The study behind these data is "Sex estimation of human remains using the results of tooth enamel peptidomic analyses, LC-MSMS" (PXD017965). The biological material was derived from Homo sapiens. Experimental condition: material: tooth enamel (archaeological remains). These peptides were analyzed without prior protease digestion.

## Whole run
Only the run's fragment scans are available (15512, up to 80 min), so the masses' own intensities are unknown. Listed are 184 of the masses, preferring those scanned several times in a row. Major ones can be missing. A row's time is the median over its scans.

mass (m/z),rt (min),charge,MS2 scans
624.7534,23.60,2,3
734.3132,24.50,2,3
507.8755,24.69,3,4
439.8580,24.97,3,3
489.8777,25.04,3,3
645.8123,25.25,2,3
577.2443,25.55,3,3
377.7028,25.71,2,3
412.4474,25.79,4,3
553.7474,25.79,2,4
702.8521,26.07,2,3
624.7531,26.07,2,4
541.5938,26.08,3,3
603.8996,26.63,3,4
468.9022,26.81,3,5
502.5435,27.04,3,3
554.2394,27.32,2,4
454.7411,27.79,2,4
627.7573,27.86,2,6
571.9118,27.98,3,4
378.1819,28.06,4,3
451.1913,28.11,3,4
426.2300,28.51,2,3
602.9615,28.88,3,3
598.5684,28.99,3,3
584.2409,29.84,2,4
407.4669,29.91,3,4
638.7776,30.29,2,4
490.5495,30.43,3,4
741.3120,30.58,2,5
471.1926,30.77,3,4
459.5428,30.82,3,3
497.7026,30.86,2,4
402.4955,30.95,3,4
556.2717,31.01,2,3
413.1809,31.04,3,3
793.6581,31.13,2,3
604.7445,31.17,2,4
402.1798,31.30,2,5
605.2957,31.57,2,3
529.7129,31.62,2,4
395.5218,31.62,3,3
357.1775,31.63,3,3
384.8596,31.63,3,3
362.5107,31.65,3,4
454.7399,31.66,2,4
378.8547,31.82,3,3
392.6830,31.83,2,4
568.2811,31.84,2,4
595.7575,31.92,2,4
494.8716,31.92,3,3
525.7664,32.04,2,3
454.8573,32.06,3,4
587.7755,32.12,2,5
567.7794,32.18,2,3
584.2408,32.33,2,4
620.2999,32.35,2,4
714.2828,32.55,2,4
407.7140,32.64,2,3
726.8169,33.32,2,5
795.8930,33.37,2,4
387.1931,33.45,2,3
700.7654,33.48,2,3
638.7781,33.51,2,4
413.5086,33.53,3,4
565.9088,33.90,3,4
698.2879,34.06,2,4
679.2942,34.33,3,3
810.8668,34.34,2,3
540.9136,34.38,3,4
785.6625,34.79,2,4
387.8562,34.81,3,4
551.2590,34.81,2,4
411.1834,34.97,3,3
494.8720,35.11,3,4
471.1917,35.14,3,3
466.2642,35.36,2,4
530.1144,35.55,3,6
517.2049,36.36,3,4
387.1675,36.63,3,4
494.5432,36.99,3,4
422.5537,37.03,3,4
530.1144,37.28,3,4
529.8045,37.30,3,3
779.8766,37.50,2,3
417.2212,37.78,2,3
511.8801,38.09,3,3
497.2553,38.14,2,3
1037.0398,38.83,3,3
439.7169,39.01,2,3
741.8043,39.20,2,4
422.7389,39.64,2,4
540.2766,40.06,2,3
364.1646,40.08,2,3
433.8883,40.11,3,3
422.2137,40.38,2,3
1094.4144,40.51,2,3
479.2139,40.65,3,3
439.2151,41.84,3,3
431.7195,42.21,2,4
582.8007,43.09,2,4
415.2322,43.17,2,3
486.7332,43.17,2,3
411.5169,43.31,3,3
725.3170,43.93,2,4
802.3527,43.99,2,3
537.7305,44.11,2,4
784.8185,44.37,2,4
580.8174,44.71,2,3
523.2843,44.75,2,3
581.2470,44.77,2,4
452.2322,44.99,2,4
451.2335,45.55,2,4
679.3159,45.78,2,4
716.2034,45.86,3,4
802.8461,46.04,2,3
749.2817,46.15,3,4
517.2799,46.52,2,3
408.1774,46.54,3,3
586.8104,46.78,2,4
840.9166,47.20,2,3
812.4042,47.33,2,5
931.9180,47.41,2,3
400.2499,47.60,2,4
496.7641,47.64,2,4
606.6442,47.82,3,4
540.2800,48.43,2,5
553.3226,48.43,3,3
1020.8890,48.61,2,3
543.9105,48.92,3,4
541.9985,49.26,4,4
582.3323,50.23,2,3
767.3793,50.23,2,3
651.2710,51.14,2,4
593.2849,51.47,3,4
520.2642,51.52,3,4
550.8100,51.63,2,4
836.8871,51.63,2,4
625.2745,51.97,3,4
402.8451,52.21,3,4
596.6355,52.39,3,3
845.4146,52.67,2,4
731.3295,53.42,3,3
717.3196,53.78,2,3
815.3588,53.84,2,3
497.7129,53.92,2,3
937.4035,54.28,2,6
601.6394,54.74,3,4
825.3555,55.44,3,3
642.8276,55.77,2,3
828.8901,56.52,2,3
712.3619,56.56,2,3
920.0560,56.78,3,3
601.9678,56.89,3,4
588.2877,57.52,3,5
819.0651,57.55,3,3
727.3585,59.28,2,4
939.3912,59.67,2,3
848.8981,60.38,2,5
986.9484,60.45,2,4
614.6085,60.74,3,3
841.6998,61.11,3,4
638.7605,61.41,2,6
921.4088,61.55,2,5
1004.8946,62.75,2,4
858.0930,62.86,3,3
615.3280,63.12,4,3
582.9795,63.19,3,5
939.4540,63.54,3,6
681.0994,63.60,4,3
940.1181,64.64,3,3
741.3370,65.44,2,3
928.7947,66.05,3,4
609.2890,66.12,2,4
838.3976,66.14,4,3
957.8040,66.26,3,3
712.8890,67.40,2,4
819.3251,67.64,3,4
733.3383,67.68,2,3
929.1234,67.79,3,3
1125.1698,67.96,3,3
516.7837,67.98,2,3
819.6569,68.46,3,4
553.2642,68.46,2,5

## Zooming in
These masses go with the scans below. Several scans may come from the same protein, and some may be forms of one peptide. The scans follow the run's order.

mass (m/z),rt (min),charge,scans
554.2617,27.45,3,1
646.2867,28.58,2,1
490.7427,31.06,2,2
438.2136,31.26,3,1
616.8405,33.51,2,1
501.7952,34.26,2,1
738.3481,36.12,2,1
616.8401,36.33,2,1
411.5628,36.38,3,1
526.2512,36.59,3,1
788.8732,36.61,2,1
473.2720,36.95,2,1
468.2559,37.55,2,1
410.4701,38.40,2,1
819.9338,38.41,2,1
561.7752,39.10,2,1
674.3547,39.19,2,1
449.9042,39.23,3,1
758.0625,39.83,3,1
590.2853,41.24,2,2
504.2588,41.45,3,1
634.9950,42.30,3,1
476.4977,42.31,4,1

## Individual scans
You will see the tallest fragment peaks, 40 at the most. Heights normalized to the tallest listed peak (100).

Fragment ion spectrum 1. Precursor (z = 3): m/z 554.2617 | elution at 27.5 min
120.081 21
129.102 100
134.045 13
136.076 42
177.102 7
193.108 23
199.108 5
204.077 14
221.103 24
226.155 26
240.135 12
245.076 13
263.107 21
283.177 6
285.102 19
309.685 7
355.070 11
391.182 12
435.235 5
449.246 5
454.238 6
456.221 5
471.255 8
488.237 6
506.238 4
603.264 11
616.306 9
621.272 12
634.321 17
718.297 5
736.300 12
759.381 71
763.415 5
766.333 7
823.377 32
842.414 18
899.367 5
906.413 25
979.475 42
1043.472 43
Assignments: y1 +D (134.05), y3 +KE (391.18), y5 +TE (621.27), y6 +D (736.30), y7 +Y (899.37), b5 (471.26), b6 +Y (634.32), y2-H2O (245.08), y5-H2O (603.26), y6-H2O (718.30), b6-H2O (616.31), internal GPK (283.18), internal TEKE (488.24), immonium Y (136.08)
Sequence: SGPKTYKYDTEKED (confidence 99%)
From: Matrix metalloproteinase-20 (MMP20, O60882)

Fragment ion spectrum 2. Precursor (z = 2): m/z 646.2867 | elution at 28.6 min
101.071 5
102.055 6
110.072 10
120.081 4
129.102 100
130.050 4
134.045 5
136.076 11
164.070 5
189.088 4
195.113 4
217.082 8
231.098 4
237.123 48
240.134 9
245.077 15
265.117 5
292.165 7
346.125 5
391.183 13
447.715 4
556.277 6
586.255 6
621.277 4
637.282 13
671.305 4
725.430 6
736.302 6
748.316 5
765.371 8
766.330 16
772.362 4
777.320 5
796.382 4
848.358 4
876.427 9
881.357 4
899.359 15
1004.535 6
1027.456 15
Compared with scan 1, this peptide measures about 369.20 Da lighter. Shared peaks include scan 1's y1, y3, y5, y6 and y7. Moved by the same mass: that scan's b6 to 265.12 (b2 here).
Assignments: y1 +D (134.05), y3 +KE (391.18), y5 +TE (621.28), y6 +D (736.30), y7 +Y (899.36), y8 +K (1027.46), b2 +TY (265.12), b4 +KY (556.28), b5 +D (671.31), b6 +T (772.36), y2-H2O (245.08), y7-H2O (881.36), a2 (237.12), p-H2O^2+ (637.28), internal DT-CO (189.09), internal DT (217.08), internal TE (231.10), internal YK (292.17), internal DTE (346.13), immonium E (102.06), immonium Y (136.08)
Sequence: TYKYDTEKED (confidence 99%)
From: Matrix metalloproteinase-20 (MMP20, O60882)

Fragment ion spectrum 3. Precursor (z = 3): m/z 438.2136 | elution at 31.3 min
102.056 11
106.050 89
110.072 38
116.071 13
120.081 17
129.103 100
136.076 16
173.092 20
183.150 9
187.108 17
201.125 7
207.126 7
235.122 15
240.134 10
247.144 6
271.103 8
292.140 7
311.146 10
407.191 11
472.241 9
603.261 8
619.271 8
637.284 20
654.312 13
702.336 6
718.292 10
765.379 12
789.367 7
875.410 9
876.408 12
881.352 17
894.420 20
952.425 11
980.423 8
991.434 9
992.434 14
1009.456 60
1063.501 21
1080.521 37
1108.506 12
Assignments: y1 +S (106.05), b3 +KYD (407.19), b5 +TE (637.28), b6 +K (765.38), b7 +E (894.42), b8 +D (1009.46), b9 +V (1108.51), y2-H2O (187.11), b5-H2O (619.27), b7-H2O (876.41), b8-H2O (991.43), b8-NH3 (992.43), a9 (1080.52), internal KEDV (472.24), immonium E (102.06), immonium Y (136.08)
Sequence: KYDTEKEDVVS (confidence 99%)
From: Matrix metalloproteinase-20 (MMP20, O60882)

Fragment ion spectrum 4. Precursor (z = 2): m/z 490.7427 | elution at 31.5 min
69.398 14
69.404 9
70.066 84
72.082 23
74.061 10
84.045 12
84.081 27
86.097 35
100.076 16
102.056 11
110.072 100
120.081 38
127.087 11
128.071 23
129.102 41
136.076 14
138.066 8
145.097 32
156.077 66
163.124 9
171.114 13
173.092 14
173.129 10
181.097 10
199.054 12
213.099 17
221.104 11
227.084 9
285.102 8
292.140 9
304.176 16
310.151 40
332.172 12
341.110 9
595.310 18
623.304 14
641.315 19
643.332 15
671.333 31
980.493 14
Assignments: no ion series assigned
Sequence: unassigned

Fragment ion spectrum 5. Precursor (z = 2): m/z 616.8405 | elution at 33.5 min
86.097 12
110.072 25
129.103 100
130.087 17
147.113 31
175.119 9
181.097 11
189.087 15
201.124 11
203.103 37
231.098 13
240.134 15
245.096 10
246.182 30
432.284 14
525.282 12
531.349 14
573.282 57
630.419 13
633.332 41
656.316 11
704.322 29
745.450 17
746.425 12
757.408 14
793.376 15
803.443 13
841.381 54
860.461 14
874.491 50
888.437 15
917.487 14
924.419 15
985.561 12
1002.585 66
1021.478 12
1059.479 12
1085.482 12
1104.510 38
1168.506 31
Assignments: y1 +K (147.11), y2 +V (246.18), y4 +SV (432.28), y5 +V (531.35), y6 +V (630.42), y7 +D (745.45), y8 +E (874.49), y9 +K (1002.59), b2 +TE (231.10), b8 (888.44), y1-H2O (129.10), y1-NH3 (130.09), y9-NH3 (985.56), a2 (203.10)
Sequence: TEKEDVVSVVK (confidence 99%)
From: Matrix metalloproteinase-20 (MMP20, O60882)

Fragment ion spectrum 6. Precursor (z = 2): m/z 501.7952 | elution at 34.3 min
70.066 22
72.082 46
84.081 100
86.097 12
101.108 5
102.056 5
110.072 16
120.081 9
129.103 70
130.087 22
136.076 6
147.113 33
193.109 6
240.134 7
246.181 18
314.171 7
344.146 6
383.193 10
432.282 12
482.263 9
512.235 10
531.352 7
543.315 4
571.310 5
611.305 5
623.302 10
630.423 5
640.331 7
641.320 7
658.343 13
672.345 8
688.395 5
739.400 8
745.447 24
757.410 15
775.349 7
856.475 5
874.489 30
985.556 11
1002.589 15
Relative to scan 5, this peptide measures about 230.09 Da lighter. Recurring here: scan 5's y1, y2, y4, y5, y6, y7 and y8. Moved by the same mass: scan 5's b8 to 658.34 (b6 here).
Assignments: y1 +K (147.11), y2 +V (246.18), y4 +SV (432.28), y5 +V (531.35), y6 +V (630.42), y7 +D (745.45), y8 +E (874.49), b5 (571.31), b6 +S (658.34), b7 +V (757.41), b8 +V (856.48), y1-H2O (129.10), y1-NH3 (130.09), b2-H2O (240.13), b6-H2O (640.33), b6-NH3 (641.32), b7-H2O (739.40), a1 (101.11), a5 (543.32), p (1002.59), internal DVV (314.17), internal EDV (344.15), immonium V (72.08), immonium K-NH3 (84.08), immonium E (102.06)
Sequence: KEDVVSVVK (confidence 99%)
From: Matrix metalloproteinase-20 (MMP20, O60882)

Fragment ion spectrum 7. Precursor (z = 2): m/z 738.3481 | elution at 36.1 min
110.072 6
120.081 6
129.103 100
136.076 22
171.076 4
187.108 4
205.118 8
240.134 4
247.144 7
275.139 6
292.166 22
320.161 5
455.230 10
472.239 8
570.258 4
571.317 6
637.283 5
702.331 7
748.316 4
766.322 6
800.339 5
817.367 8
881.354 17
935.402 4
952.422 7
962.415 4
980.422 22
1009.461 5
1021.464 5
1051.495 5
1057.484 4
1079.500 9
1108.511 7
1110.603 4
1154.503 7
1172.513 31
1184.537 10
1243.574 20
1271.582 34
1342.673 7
Relative to scan 3, this peptide measures about 163.06 Da heavier. Moved by the same mass: that scan's b3 to 570.26 (b4 here), b7 to 1057.48 (b8 here), b8 to 1172.51 (b9 here), b9 to 1271.58 (b10 here).
Assignments: y2 +VS (205.12), y9 (1021.46), y10 +Y (1184.54), b2 +YK (292.17), b3 +Y (455.23), b4 +D (570.26), b8 (1057.48), b9 +D (1172.51), b10 +V (1271.58), y2-H2O (187.11), b2-NH3 (275.14), b9-H2O (1154.50), internal KEDV (472.24), immonium Y (136.08)
Sequence: YKYDTEKEDVVS (confidence 99%)
From: Matrix metalloproteinase-20 (MMP20, O60882)

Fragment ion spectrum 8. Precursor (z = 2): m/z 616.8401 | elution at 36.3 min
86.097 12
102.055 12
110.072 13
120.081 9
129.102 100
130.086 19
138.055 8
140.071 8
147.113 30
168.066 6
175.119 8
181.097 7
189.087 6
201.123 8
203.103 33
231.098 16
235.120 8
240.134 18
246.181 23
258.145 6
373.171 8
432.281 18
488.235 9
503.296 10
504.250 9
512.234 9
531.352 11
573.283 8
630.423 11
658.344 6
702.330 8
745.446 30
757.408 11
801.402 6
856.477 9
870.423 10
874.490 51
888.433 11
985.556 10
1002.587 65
Same precursor as scan 5, but 3 min later. Shared peaks include scan 5's y1, y2, y4, y5, y6, y7, y8 and y9.
Assignments: y1 +K (147.11), y2 +V (246.18), y4 +SV (432.28), y5 +V (531.35), y6 +V (630.42), y7 +D (745.45), y8 +E (874.49), y9 +K (1002.59), b2 +TE (231.10), b4 +KE (488.24), b6 +DV (702.33), b7 +V (801.40), b8 +S (888.43), y1-H2O (129.10), y1-NH3 (130.09), y8-H2O (856.48), y9-NH3 (985.56), b8-H2O (870.42), a2 (203.10), internal EK-H2O (240.13), internal EK (258.15), internal KED (373.17), immonium E (102.06)
Sequence: TEKEDVVSVVK (confidence 99%)
From: Matrix metalloproteinase-20 (MMP20, O60882)

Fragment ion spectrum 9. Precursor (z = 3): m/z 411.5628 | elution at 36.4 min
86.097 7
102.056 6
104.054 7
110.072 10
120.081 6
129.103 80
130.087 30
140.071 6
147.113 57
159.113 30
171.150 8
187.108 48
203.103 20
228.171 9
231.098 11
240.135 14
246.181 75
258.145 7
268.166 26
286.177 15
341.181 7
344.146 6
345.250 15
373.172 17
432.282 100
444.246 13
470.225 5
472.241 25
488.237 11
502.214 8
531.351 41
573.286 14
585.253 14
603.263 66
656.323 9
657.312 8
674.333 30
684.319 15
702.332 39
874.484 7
The same neutral mass as scan 5, at another charge, but 3 min later. The peaks in common include that scan's b2, y1, y2, y4, y5 and y8.
Assignments: y1 +K (147.11), y2 +V (246.18), y3 +V (345.25), y4 +S (432.28), y5 +V (531.35), y8 +EDV (874.48), b2 +TE (231.10), b4 +KE (488.24), b5 +D (603.26), b6 +V (702.33), y1-H2O (129.10), y1-NH3 (130.09), y2-H2O (228.17), b3-H2O (341.18), b4-H2O (470.23), b5-H2O (585.25), b6-H2O (684.32), a2 (203.10), a6 (674.33), internal VS-CO (159.11), internal VS (187.11), internal EK-H2O (240.14), internal EK (258.15), internal VVS-H2O (268.17), internal VVS (286.18), internal EDV (344.15), internal KED (373.17), internal KEDV (472.24), internal EKED (502.21), immonium E (102.06)
Sequence: TEKEDVVSVVK (confidence 99%)
From: Matrix metalloproteinase-20 (MMP20, O60882)

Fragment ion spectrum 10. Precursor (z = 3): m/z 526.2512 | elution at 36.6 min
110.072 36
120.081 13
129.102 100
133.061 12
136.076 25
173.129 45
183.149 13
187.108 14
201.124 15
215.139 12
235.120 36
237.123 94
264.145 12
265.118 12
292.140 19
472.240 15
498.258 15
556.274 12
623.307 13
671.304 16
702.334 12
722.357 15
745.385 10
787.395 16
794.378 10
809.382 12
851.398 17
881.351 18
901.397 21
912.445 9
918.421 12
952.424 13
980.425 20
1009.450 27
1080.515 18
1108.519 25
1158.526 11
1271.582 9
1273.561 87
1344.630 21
Against scan 7, this peptide measures about 101.05 Da heavier. Shifted by that mass: scan 7's b3 to 556.27 (b4 here), b4 to 671.30 (b5 here), b8 to 1158.53 (b9 here), b9 to 1273.56 (b10 here).
Assignments: b2 +TY (265.12), b4 +KY (556.27), b5 +D (671.30), b7 +TE (901.40), b9 +KE (1158.53), b10 +D (1273.56), y2-H2O (187.11), y7-H2O (787.40), a2 (237.12), internal KEDV (472.24), immonium Y (136.08)
Sequence: TYKYDTEKEDVVS (confidence 99%)
From: Matrix metalloproteinase-20 (MMP20, O60882)

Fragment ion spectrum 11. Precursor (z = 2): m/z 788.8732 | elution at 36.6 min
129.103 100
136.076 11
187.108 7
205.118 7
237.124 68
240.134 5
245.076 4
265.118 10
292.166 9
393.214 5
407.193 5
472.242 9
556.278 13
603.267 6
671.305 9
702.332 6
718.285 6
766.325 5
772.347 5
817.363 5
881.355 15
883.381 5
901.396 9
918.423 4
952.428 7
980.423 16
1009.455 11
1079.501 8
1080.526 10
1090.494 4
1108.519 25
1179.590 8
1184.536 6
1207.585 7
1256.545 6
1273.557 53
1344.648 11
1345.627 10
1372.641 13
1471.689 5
The same neutral mass as scan 10, at another charge and at about the same time. Recurring here: scan 10's b2, b4, b5, b7 and b10.
Assignments: y2 +VS (205.12), y10 (1184.54), b2 +TY (265.12), b3 +K (393.21), b4 +Y (556.28), b5 +D (671.31), b6 +T (772.35), b7 +E (901.40), b10 +KED (1273.56), b11 +V (1372.64), b12 +V (1471.69), y2-H2O (187.11), b7-H2O (883.38), b10-NH3 (1256.55), a2 (237.12), internal ED (245.08), internal YK (292.17), internal KYD (407.19), internal KEDV (472.24), immonium Y (136.08)
Sequence: TYKYDTEKEDVVS (confidence 99%)
From: Matrix metalloproteinase-20 (MMP20, O60882)

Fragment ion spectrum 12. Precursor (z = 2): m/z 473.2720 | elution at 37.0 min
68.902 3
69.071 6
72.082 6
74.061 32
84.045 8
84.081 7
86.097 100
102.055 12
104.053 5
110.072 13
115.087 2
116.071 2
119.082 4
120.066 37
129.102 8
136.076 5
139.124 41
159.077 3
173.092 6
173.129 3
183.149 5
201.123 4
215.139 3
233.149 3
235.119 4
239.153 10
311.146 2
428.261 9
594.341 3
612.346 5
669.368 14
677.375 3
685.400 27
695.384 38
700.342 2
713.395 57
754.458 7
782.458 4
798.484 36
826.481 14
Assignments: y1 +T (120.07), y2 +I (233.15), b2 +TG (159.08), b4 +IR (428.26), b6 +PS (612.35), b7 +T (713.40), b8 +I (826.48), y1-H2O (102.06), y2-H2O (215.14), b6-H2O (594.34), b7-H2O (695.38), a1 (74.06), a7 (685.40), a8 (798.48), immonium L/I (86.10)
Sequence: TGIRPSTIT (confidence 99%)
From: Matrix metalloproteinase-20 (MMP20, O60882)

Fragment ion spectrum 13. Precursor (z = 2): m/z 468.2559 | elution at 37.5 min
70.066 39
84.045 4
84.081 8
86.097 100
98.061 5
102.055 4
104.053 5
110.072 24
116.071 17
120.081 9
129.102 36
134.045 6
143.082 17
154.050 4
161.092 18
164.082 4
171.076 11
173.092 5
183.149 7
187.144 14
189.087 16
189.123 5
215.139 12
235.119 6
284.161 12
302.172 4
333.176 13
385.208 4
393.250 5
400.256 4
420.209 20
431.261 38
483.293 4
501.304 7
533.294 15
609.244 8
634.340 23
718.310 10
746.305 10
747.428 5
Assignments: y1 +D (134.05), y3 +KA (333.18), y4 +S (420.21), y5 +L (533.29), y6 +T (634.34), y7 +L (747.43), b2 +ST (189.09), b3 +L (302.17), b2-H2O (171.08), b3-H2O (284.16), b4-H2O (385.21), a2 (161.09), internal TL-CO (187.14), internal TL (215.14), internal LSKA (400.26), immonium K-NH3 (84.08), immonium L/I (86.10)
Sequence: STLTLSKAD (confidence 98%)
From: Immunoglobulin kappa constant (IGKC, P01834) (or a close relative)

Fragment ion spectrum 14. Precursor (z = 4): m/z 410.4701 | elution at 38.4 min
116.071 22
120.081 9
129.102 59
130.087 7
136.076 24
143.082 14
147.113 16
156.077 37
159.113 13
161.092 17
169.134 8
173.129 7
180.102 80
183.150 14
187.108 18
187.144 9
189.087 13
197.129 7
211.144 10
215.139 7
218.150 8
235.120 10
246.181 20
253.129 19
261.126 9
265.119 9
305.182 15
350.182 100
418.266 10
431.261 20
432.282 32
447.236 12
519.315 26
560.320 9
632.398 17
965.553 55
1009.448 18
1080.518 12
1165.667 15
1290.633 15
Relative to scan 9, this peptide measures about 406.18 Da heavier. The peaks in common include that scan's y1, y2 and y4. Shifted by that mass: scan 9's b5 to 1009.45 (b8 here).
Assignments: y1 +K (147.11), y2 +V (246.18), y3^2+ +V (173.13), y4 +S (432.28), b8 (1009.45), y1-H2O (129.10), y1-NH3 (130.09), immonium Y (136.08)
Sequence: KYDTEKEDVVSVVK (confidence 90%)
From: Matrix metalloproteinase-20 (MMP20, O60882)

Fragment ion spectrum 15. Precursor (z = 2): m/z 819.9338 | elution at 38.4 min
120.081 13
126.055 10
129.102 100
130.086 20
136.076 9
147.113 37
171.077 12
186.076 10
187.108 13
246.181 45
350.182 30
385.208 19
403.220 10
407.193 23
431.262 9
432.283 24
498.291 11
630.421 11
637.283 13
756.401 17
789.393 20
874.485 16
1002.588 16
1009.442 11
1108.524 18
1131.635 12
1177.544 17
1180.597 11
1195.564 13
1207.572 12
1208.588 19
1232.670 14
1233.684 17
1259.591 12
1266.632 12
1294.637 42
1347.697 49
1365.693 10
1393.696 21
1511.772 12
The same neutral mass as scan 14, at another charge and at about the same time. The peaks in common include that scan's b8, y1, y2 and y4.
Assignments: y1 +K (147.11), y2 +V (246.18), y4 +SV (432.28), y6 +VV (630.42), y8 +ED (874.49), y9 +K (1002.59), y10 +E (1131.64), y11 +T (1232.67), y12 +D (1347.70), b3 +KYD (407.19), b5 +TE (637.28), b8 +KED (1009.44), b9 +V (1108.52), b10 +V (1207.57), b11 +S (1294.64), b12 +V (1393.70), y1-H2O (129.10), y1-NH3 (130.09), a12 (1365.69), internal VS (187.11), immonium Y (136.08), y11 13C (1233.68)
Sequence: KYDTEKEDVVSVVK (confidence 99%)
From: Matrix metalloproteinase-20 (MMP20, O60882)

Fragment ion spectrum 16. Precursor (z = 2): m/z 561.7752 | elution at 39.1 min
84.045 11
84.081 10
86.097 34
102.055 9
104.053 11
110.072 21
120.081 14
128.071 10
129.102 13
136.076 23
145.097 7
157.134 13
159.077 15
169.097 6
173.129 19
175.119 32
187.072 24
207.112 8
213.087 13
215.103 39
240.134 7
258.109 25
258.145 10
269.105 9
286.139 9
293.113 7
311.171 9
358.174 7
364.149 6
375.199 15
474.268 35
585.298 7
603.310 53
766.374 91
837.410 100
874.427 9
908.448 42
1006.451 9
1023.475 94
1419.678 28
Assignments: y1 +R (175.12), y3 +AE (375.20), y4 +V (474.27), y5 +E (603.31), y6 +Y (766.37), y7 +A (837.41), y8 +A (908.45), y9 +D (1023.48), b2 +VD (215.10), b3 +A (286.14), y3-NH3 (358.17), y5-H2O (585.30), y9-NH3 (1006.45), a3 (258.15), internal DA-CO (159.08), internal DA (187.07), internal DAA (258.11), internal YE (293.11), internal AYE (364.15), immonium E-H2O (84.05), immonium E (102.06), immonium Y (136.08)
Sequence: VDAAYEVAER (confidence 99%)
From: Matrix metalloproteinase-20 (MMP20, O60882)

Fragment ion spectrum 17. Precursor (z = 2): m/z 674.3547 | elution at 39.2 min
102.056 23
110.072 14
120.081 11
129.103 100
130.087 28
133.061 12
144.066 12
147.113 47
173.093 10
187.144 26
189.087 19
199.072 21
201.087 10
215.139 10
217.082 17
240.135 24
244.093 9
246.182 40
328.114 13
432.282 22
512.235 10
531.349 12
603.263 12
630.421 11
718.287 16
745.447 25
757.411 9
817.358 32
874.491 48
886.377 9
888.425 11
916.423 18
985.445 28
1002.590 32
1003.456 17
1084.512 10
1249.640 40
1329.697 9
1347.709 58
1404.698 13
Relative to scan 9, this peptide measures about 115.03 Da heavier. Shared peaks include scan 9's y1, y2, y4, y5 and y8. Shifted by that mass: that scan's b4 to 603.26 (b5 here), b5 to 718.29 (b6 here), b6 to 817.36 (b7 here).
Assignments: y1 +K (147.11), y2 +V (246.18), y4 +SV (432.28), y5 +V (531.35), y6 +V (630.42), y7 +D (745.45), y8 +E (874.49), y9 +K (1002.59), b2 +DT (217.08), b5 +EKE (603.26), b6 +D (718.29), b7 +V (817.36), b8 +V (916.42), b9 +S (1003.46), y1-H2O (129.10), y1-NH3 (130.09), b2-H2O (199.07), b3-H2O (328.11), b9-H2O (985.45), b10-H2O (1084.51), a2 (189.09), p (1347.71), immonium E (102.06)
Sequence: DTEKEDVVSVVK (confidence 99%)
From: Matrix metalloproteinase-20 (MMP20, O60882)

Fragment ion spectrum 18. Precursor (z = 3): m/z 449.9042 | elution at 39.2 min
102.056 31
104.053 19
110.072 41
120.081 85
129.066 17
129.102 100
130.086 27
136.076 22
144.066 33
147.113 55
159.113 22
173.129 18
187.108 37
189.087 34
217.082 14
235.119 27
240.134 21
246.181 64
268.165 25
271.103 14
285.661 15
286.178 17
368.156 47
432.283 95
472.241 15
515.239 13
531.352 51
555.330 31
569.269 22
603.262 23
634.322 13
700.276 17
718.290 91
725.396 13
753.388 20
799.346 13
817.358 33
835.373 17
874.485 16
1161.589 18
The same neutral mass as scan 17, in a different charge state and at about the same time. Recurring here: scan 17's b5, b6, b7, y1, y2, y4, y5 and y8.
Assignments: y1 +K (147.11), y2 +V (246.18), y3^2+ +V (173.13), y4 +S (432.28), y5 +V (531.35), y8 +EDV (874.49), b2 +DT (217.08), b5 +EKE (603.26), b6 +D (718.29), b7 +V (817.36), y1-H2O (129.10), y1-NH3 (130.09), b6-H2O (700.28), b7-H2O (799.35), a2 (189.09), internal VS-CO (159.11), internal VS (187.11), internal VVS-H2O (268.17), internal VVS (286.18), internal KEDV (472.24), immonium E (102.06)
Sequence: DTEKEDVVSVVK (confidence 99%)
From: Matrix metalloproteinase-20 (MMP20, O60882)

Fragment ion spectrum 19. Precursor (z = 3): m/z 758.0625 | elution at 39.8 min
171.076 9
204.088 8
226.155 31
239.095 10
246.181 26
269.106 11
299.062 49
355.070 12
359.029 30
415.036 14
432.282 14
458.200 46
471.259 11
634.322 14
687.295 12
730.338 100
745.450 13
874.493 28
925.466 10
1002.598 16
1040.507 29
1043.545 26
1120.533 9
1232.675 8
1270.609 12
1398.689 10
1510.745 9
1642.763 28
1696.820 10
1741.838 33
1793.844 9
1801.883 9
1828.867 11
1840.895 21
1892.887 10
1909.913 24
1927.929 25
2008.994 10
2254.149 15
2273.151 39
Relative to scan 1, the neutral mass is about 611.40 Da heavier. Recurring here: that scan's b5 and b6. Moved by the same mass: scan 1's y1 to 745.45 (y7 here), y3 to 1002.60 (y9 here), y5 to 1232.68 (y11 here), y7 to 1510.75 (y13 here).
Assignments: y2 +VK (246.18), y4 +SV (432.28), y7 +DVV (745.45), y8 +E (874.49), y9 +K (1002.60), y11 +TE (1232.68), y13 +YD (1510.75), b5 (471.26), b6 +Y (634.32), b8 +KY (925.47), b9 +D (1040.51), b11 +TE (1270.61), b12 +K (1398.69), b14 +ED (1642.76), b15 +V (1741.84), b16 +V (1840.90), b17 +S (1927.93), b17-H2O (1909.91), b18-H2O (2008.99), internal PK (226.16)
Sequence: SGPKTYKYDTEKEDVVSVVK (confidence 99%)
From: Matrix metalloproteinase-20 (MMP20, O60882)

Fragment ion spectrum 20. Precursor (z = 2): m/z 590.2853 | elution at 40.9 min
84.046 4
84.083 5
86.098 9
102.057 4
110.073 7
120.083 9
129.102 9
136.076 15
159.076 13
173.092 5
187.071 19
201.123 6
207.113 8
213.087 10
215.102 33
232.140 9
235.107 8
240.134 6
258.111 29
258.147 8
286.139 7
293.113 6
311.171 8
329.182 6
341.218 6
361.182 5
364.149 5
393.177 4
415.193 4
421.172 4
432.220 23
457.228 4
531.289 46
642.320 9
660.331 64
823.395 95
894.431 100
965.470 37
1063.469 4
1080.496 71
Relative to scan 16, the neutral mass is about 57.02 Da heavier. Shared peaks include that scan's b2 and b3. Moved by the same mass: that scan's y1 to 232.14 (y2 here), y3 to 432.22 (y4 here), y4 to 531.29 (y5 here), y5 to 660.33 (y6 here), y6 to 823.40 (y7 here).
Assignments: y2 +RG (232.14), y3 +E (361.18), y4 +A (432.22), y5 +V (531.29), y6 +E (660.33), y7 +Y (823.40), y8 +A (894.43), y9 +A (965.47), y10 +D (1080.50), b2 +VD (215.10), b3 +A (286.14), y4-NH3 (415.19), y6-H2O (642.32), y10-NH3 (1063.47), a3 (258.15), internal DA-CO (159.08), internal DA (187.07), internal AY-CO (207.11), internal AY (235.11), internal YE (293.11), internal AYE (364.15), internal DAAY (421.17), immonium Y (136.08)
Sequence: VDAAYEVAERG (confidence 99%)
From: Matrix metalloproteinase-20 (MMP20, O60882)

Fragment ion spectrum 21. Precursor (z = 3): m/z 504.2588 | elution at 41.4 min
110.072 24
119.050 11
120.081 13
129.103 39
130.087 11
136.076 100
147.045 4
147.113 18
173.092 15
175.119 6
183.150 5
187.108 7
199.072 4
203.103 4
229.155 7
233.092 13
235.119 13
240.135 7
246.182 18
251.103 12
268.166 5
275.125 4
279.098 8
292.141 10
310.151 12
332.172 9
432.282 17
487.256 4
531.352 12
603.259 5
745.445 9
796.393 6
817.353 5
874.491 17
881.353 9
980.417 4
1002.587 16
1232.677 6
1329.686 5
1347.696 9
Relative to scan 14, the neutral mass is about 128.10 Da lighter. Recurring here: that scan's y1, y2 and y4. Shifted by that mass: scan 14's b8 to 881.35 (b7 here).
Assignments: y1 +K (147.11), y2 +V (246.18), y4 +SV (432.28), y5 +V (531.35), y7 +DV (745.45), y8 +E (874.49), y9 +K (1002.59), y11 +TE (1232.68), y12 +D (1347.70), b2 +YD (279.10), b7 (881.35), b8 +V (980.42), y1-H2O (129.10), y1-NH3 (130.09), y2-NH3 (229.16), y12-H2O (1329.69), a2 (251.10), internal VS (187.11), immonium Y (136.08)
Sequence: YDTEKEDVVSVVK (confidence 99%)
From: Matrix metalloproteinase-20 (MMP20, O60882)

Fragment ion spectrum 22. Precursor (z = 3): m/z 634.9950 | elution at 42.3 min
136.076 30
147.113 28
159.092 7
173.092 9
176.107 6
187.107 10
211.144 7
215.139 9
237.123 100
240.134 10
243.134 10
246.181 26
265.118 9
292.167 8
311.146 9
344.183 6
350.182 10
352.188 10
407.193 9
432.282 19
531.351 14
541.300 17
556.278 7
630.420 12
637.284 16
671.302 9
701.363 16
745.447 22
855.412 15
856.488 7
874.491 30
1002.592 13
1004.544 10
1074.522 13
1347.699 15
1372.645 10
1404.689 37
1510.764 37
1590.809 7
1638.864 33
Relative to scan 15, this peptide measures about 264.11 Da heavier. The peaks in common include scan 15's y1, y2, y4, y6, y8, y9 and y12. Moved by the same mass: scan 15's b3 to 671.30 (b5 here).
Assignments: y1 +K (147.11), y2 +V (246.18), y4 +SV (432.28), y5 +V (531.35), y6 +V (630.42), y7 +D (745.45), y8 +E (874.49), y9 +K (1002.59), y12 +DTE (1347.70), y13 +Y (1510.76), y14 +K (1638.86), b2 +TY (265.12), b4 +KY (556.28), b5 +D (671.30), b10^2+ (637.28), y8-H2O (856.49), a2 (237.12), internal VS (187.11), internal YK (292.17), internal KYD (407.19), immonium Y (136.08)
Sequence: TYKYDTEKEDVVSVVK (confidence 99%)
From: Matrix metalloproteinase-20 (MMP20, O60882)

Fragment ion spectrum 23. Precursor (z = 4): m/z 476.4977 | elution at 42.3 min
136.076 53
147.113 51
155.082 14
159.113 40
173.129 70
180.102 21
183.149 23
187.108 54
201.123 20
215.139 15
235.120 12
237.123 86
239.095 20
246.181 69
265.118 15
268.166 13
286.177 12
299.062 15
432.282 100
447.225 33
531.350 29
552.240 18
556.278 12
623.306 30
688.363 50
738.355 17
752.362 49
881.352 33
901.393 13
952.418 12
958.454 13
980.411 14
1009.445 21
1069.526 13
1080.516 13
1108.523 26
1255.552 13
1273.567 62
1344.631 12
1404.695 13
The same neutral mass as scan 22, in a different charge state and at about the same time. The peaks in common include that scan's b2, b4, y1, y2, y4 and y5.
Assignments: y1 +K (147.11), y2 +V (246.18), y3^2+ +V (173.13), y4 +S (432.28), y5 +V (531.35), b2 +TY (265.12), b4 +KY (556.28), b7 +DTE (901.39), b10 +KED (1273.57), b10-H2O (1255.55), a2 (237.12), internal VS-CO (159.11), internal VS (187.11), internal VVS-H2O (268.17), internal VVS (286.18), immonium Y (136.08)
Sequence: TYKYDTEKEDVVSVVK (confidence 99%)
From: Matrix metalloproteinase-20 (MMP20, O60882)

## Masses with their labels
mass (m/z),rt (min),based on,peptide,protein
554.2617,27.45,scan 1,SGPKTYKYDTEKED,MMP20
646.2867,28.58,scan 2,TYKYDTEKED,MMP20
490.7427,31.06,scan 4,not assigned,-
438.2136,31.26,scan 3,KYDTEKEDVVS,MMP20
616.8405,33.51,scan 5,TEKEDVVSVVK,MMP20
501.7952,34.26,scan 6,KEDVVSVVK,MMP20
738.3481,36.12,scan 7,YKYDTEKEDVVS,MMP20
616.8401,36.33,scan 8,TEKEDVVSVVK,MMP20
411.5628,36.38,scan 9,TEKEDVVSVVK,MMP20
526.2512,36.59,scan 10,TYKYDTEKEDVVS,MMP20
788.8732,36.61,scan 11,TYKYDTEKEDVVS,MMP20
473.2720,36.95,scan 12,TGIRPSTIT,MMP20
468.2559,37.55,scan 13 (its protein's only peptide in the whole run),STLTLSKAD,IGKC (or a close relative) (rests on one peptide)
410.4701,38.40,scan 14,KYDTEKEDVVSVVK,MMP20
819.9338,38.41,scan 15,KYDTEKEDVVSVVK,MMP20
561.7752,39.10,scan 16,VDAAYEVAER,MMP20
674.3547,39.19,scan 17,DTEKEDVVSVVK,MMP20
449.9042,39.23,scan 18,DTEKEDVVSVVK,MMP20
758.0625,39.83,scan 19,SGPKTYKYDTEKEDVVSVVK,MMP20
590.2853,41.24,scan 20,VDAAYEVAERG,MMP20
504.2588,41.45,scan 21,YDTEKEDVVSVVK,MMP20
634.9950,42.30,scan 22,TYKYDTEKEDVVSVVK,MMP20
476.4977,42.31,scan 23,TYKYDTEKEDVVSVVK,MMP20

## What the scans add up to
- Scans 1, 2, 3, 5, 6, 7, 8, 9, 10, 11, 12, 14, 15, 16, 17, 18, 19, 20, 21, 22 and 23: 15 peptides of Matrix metalloproteinase-20 (MMP20, O60882). These scans cover residues 329-337, 347-357 and 457-476 of its 483 residues.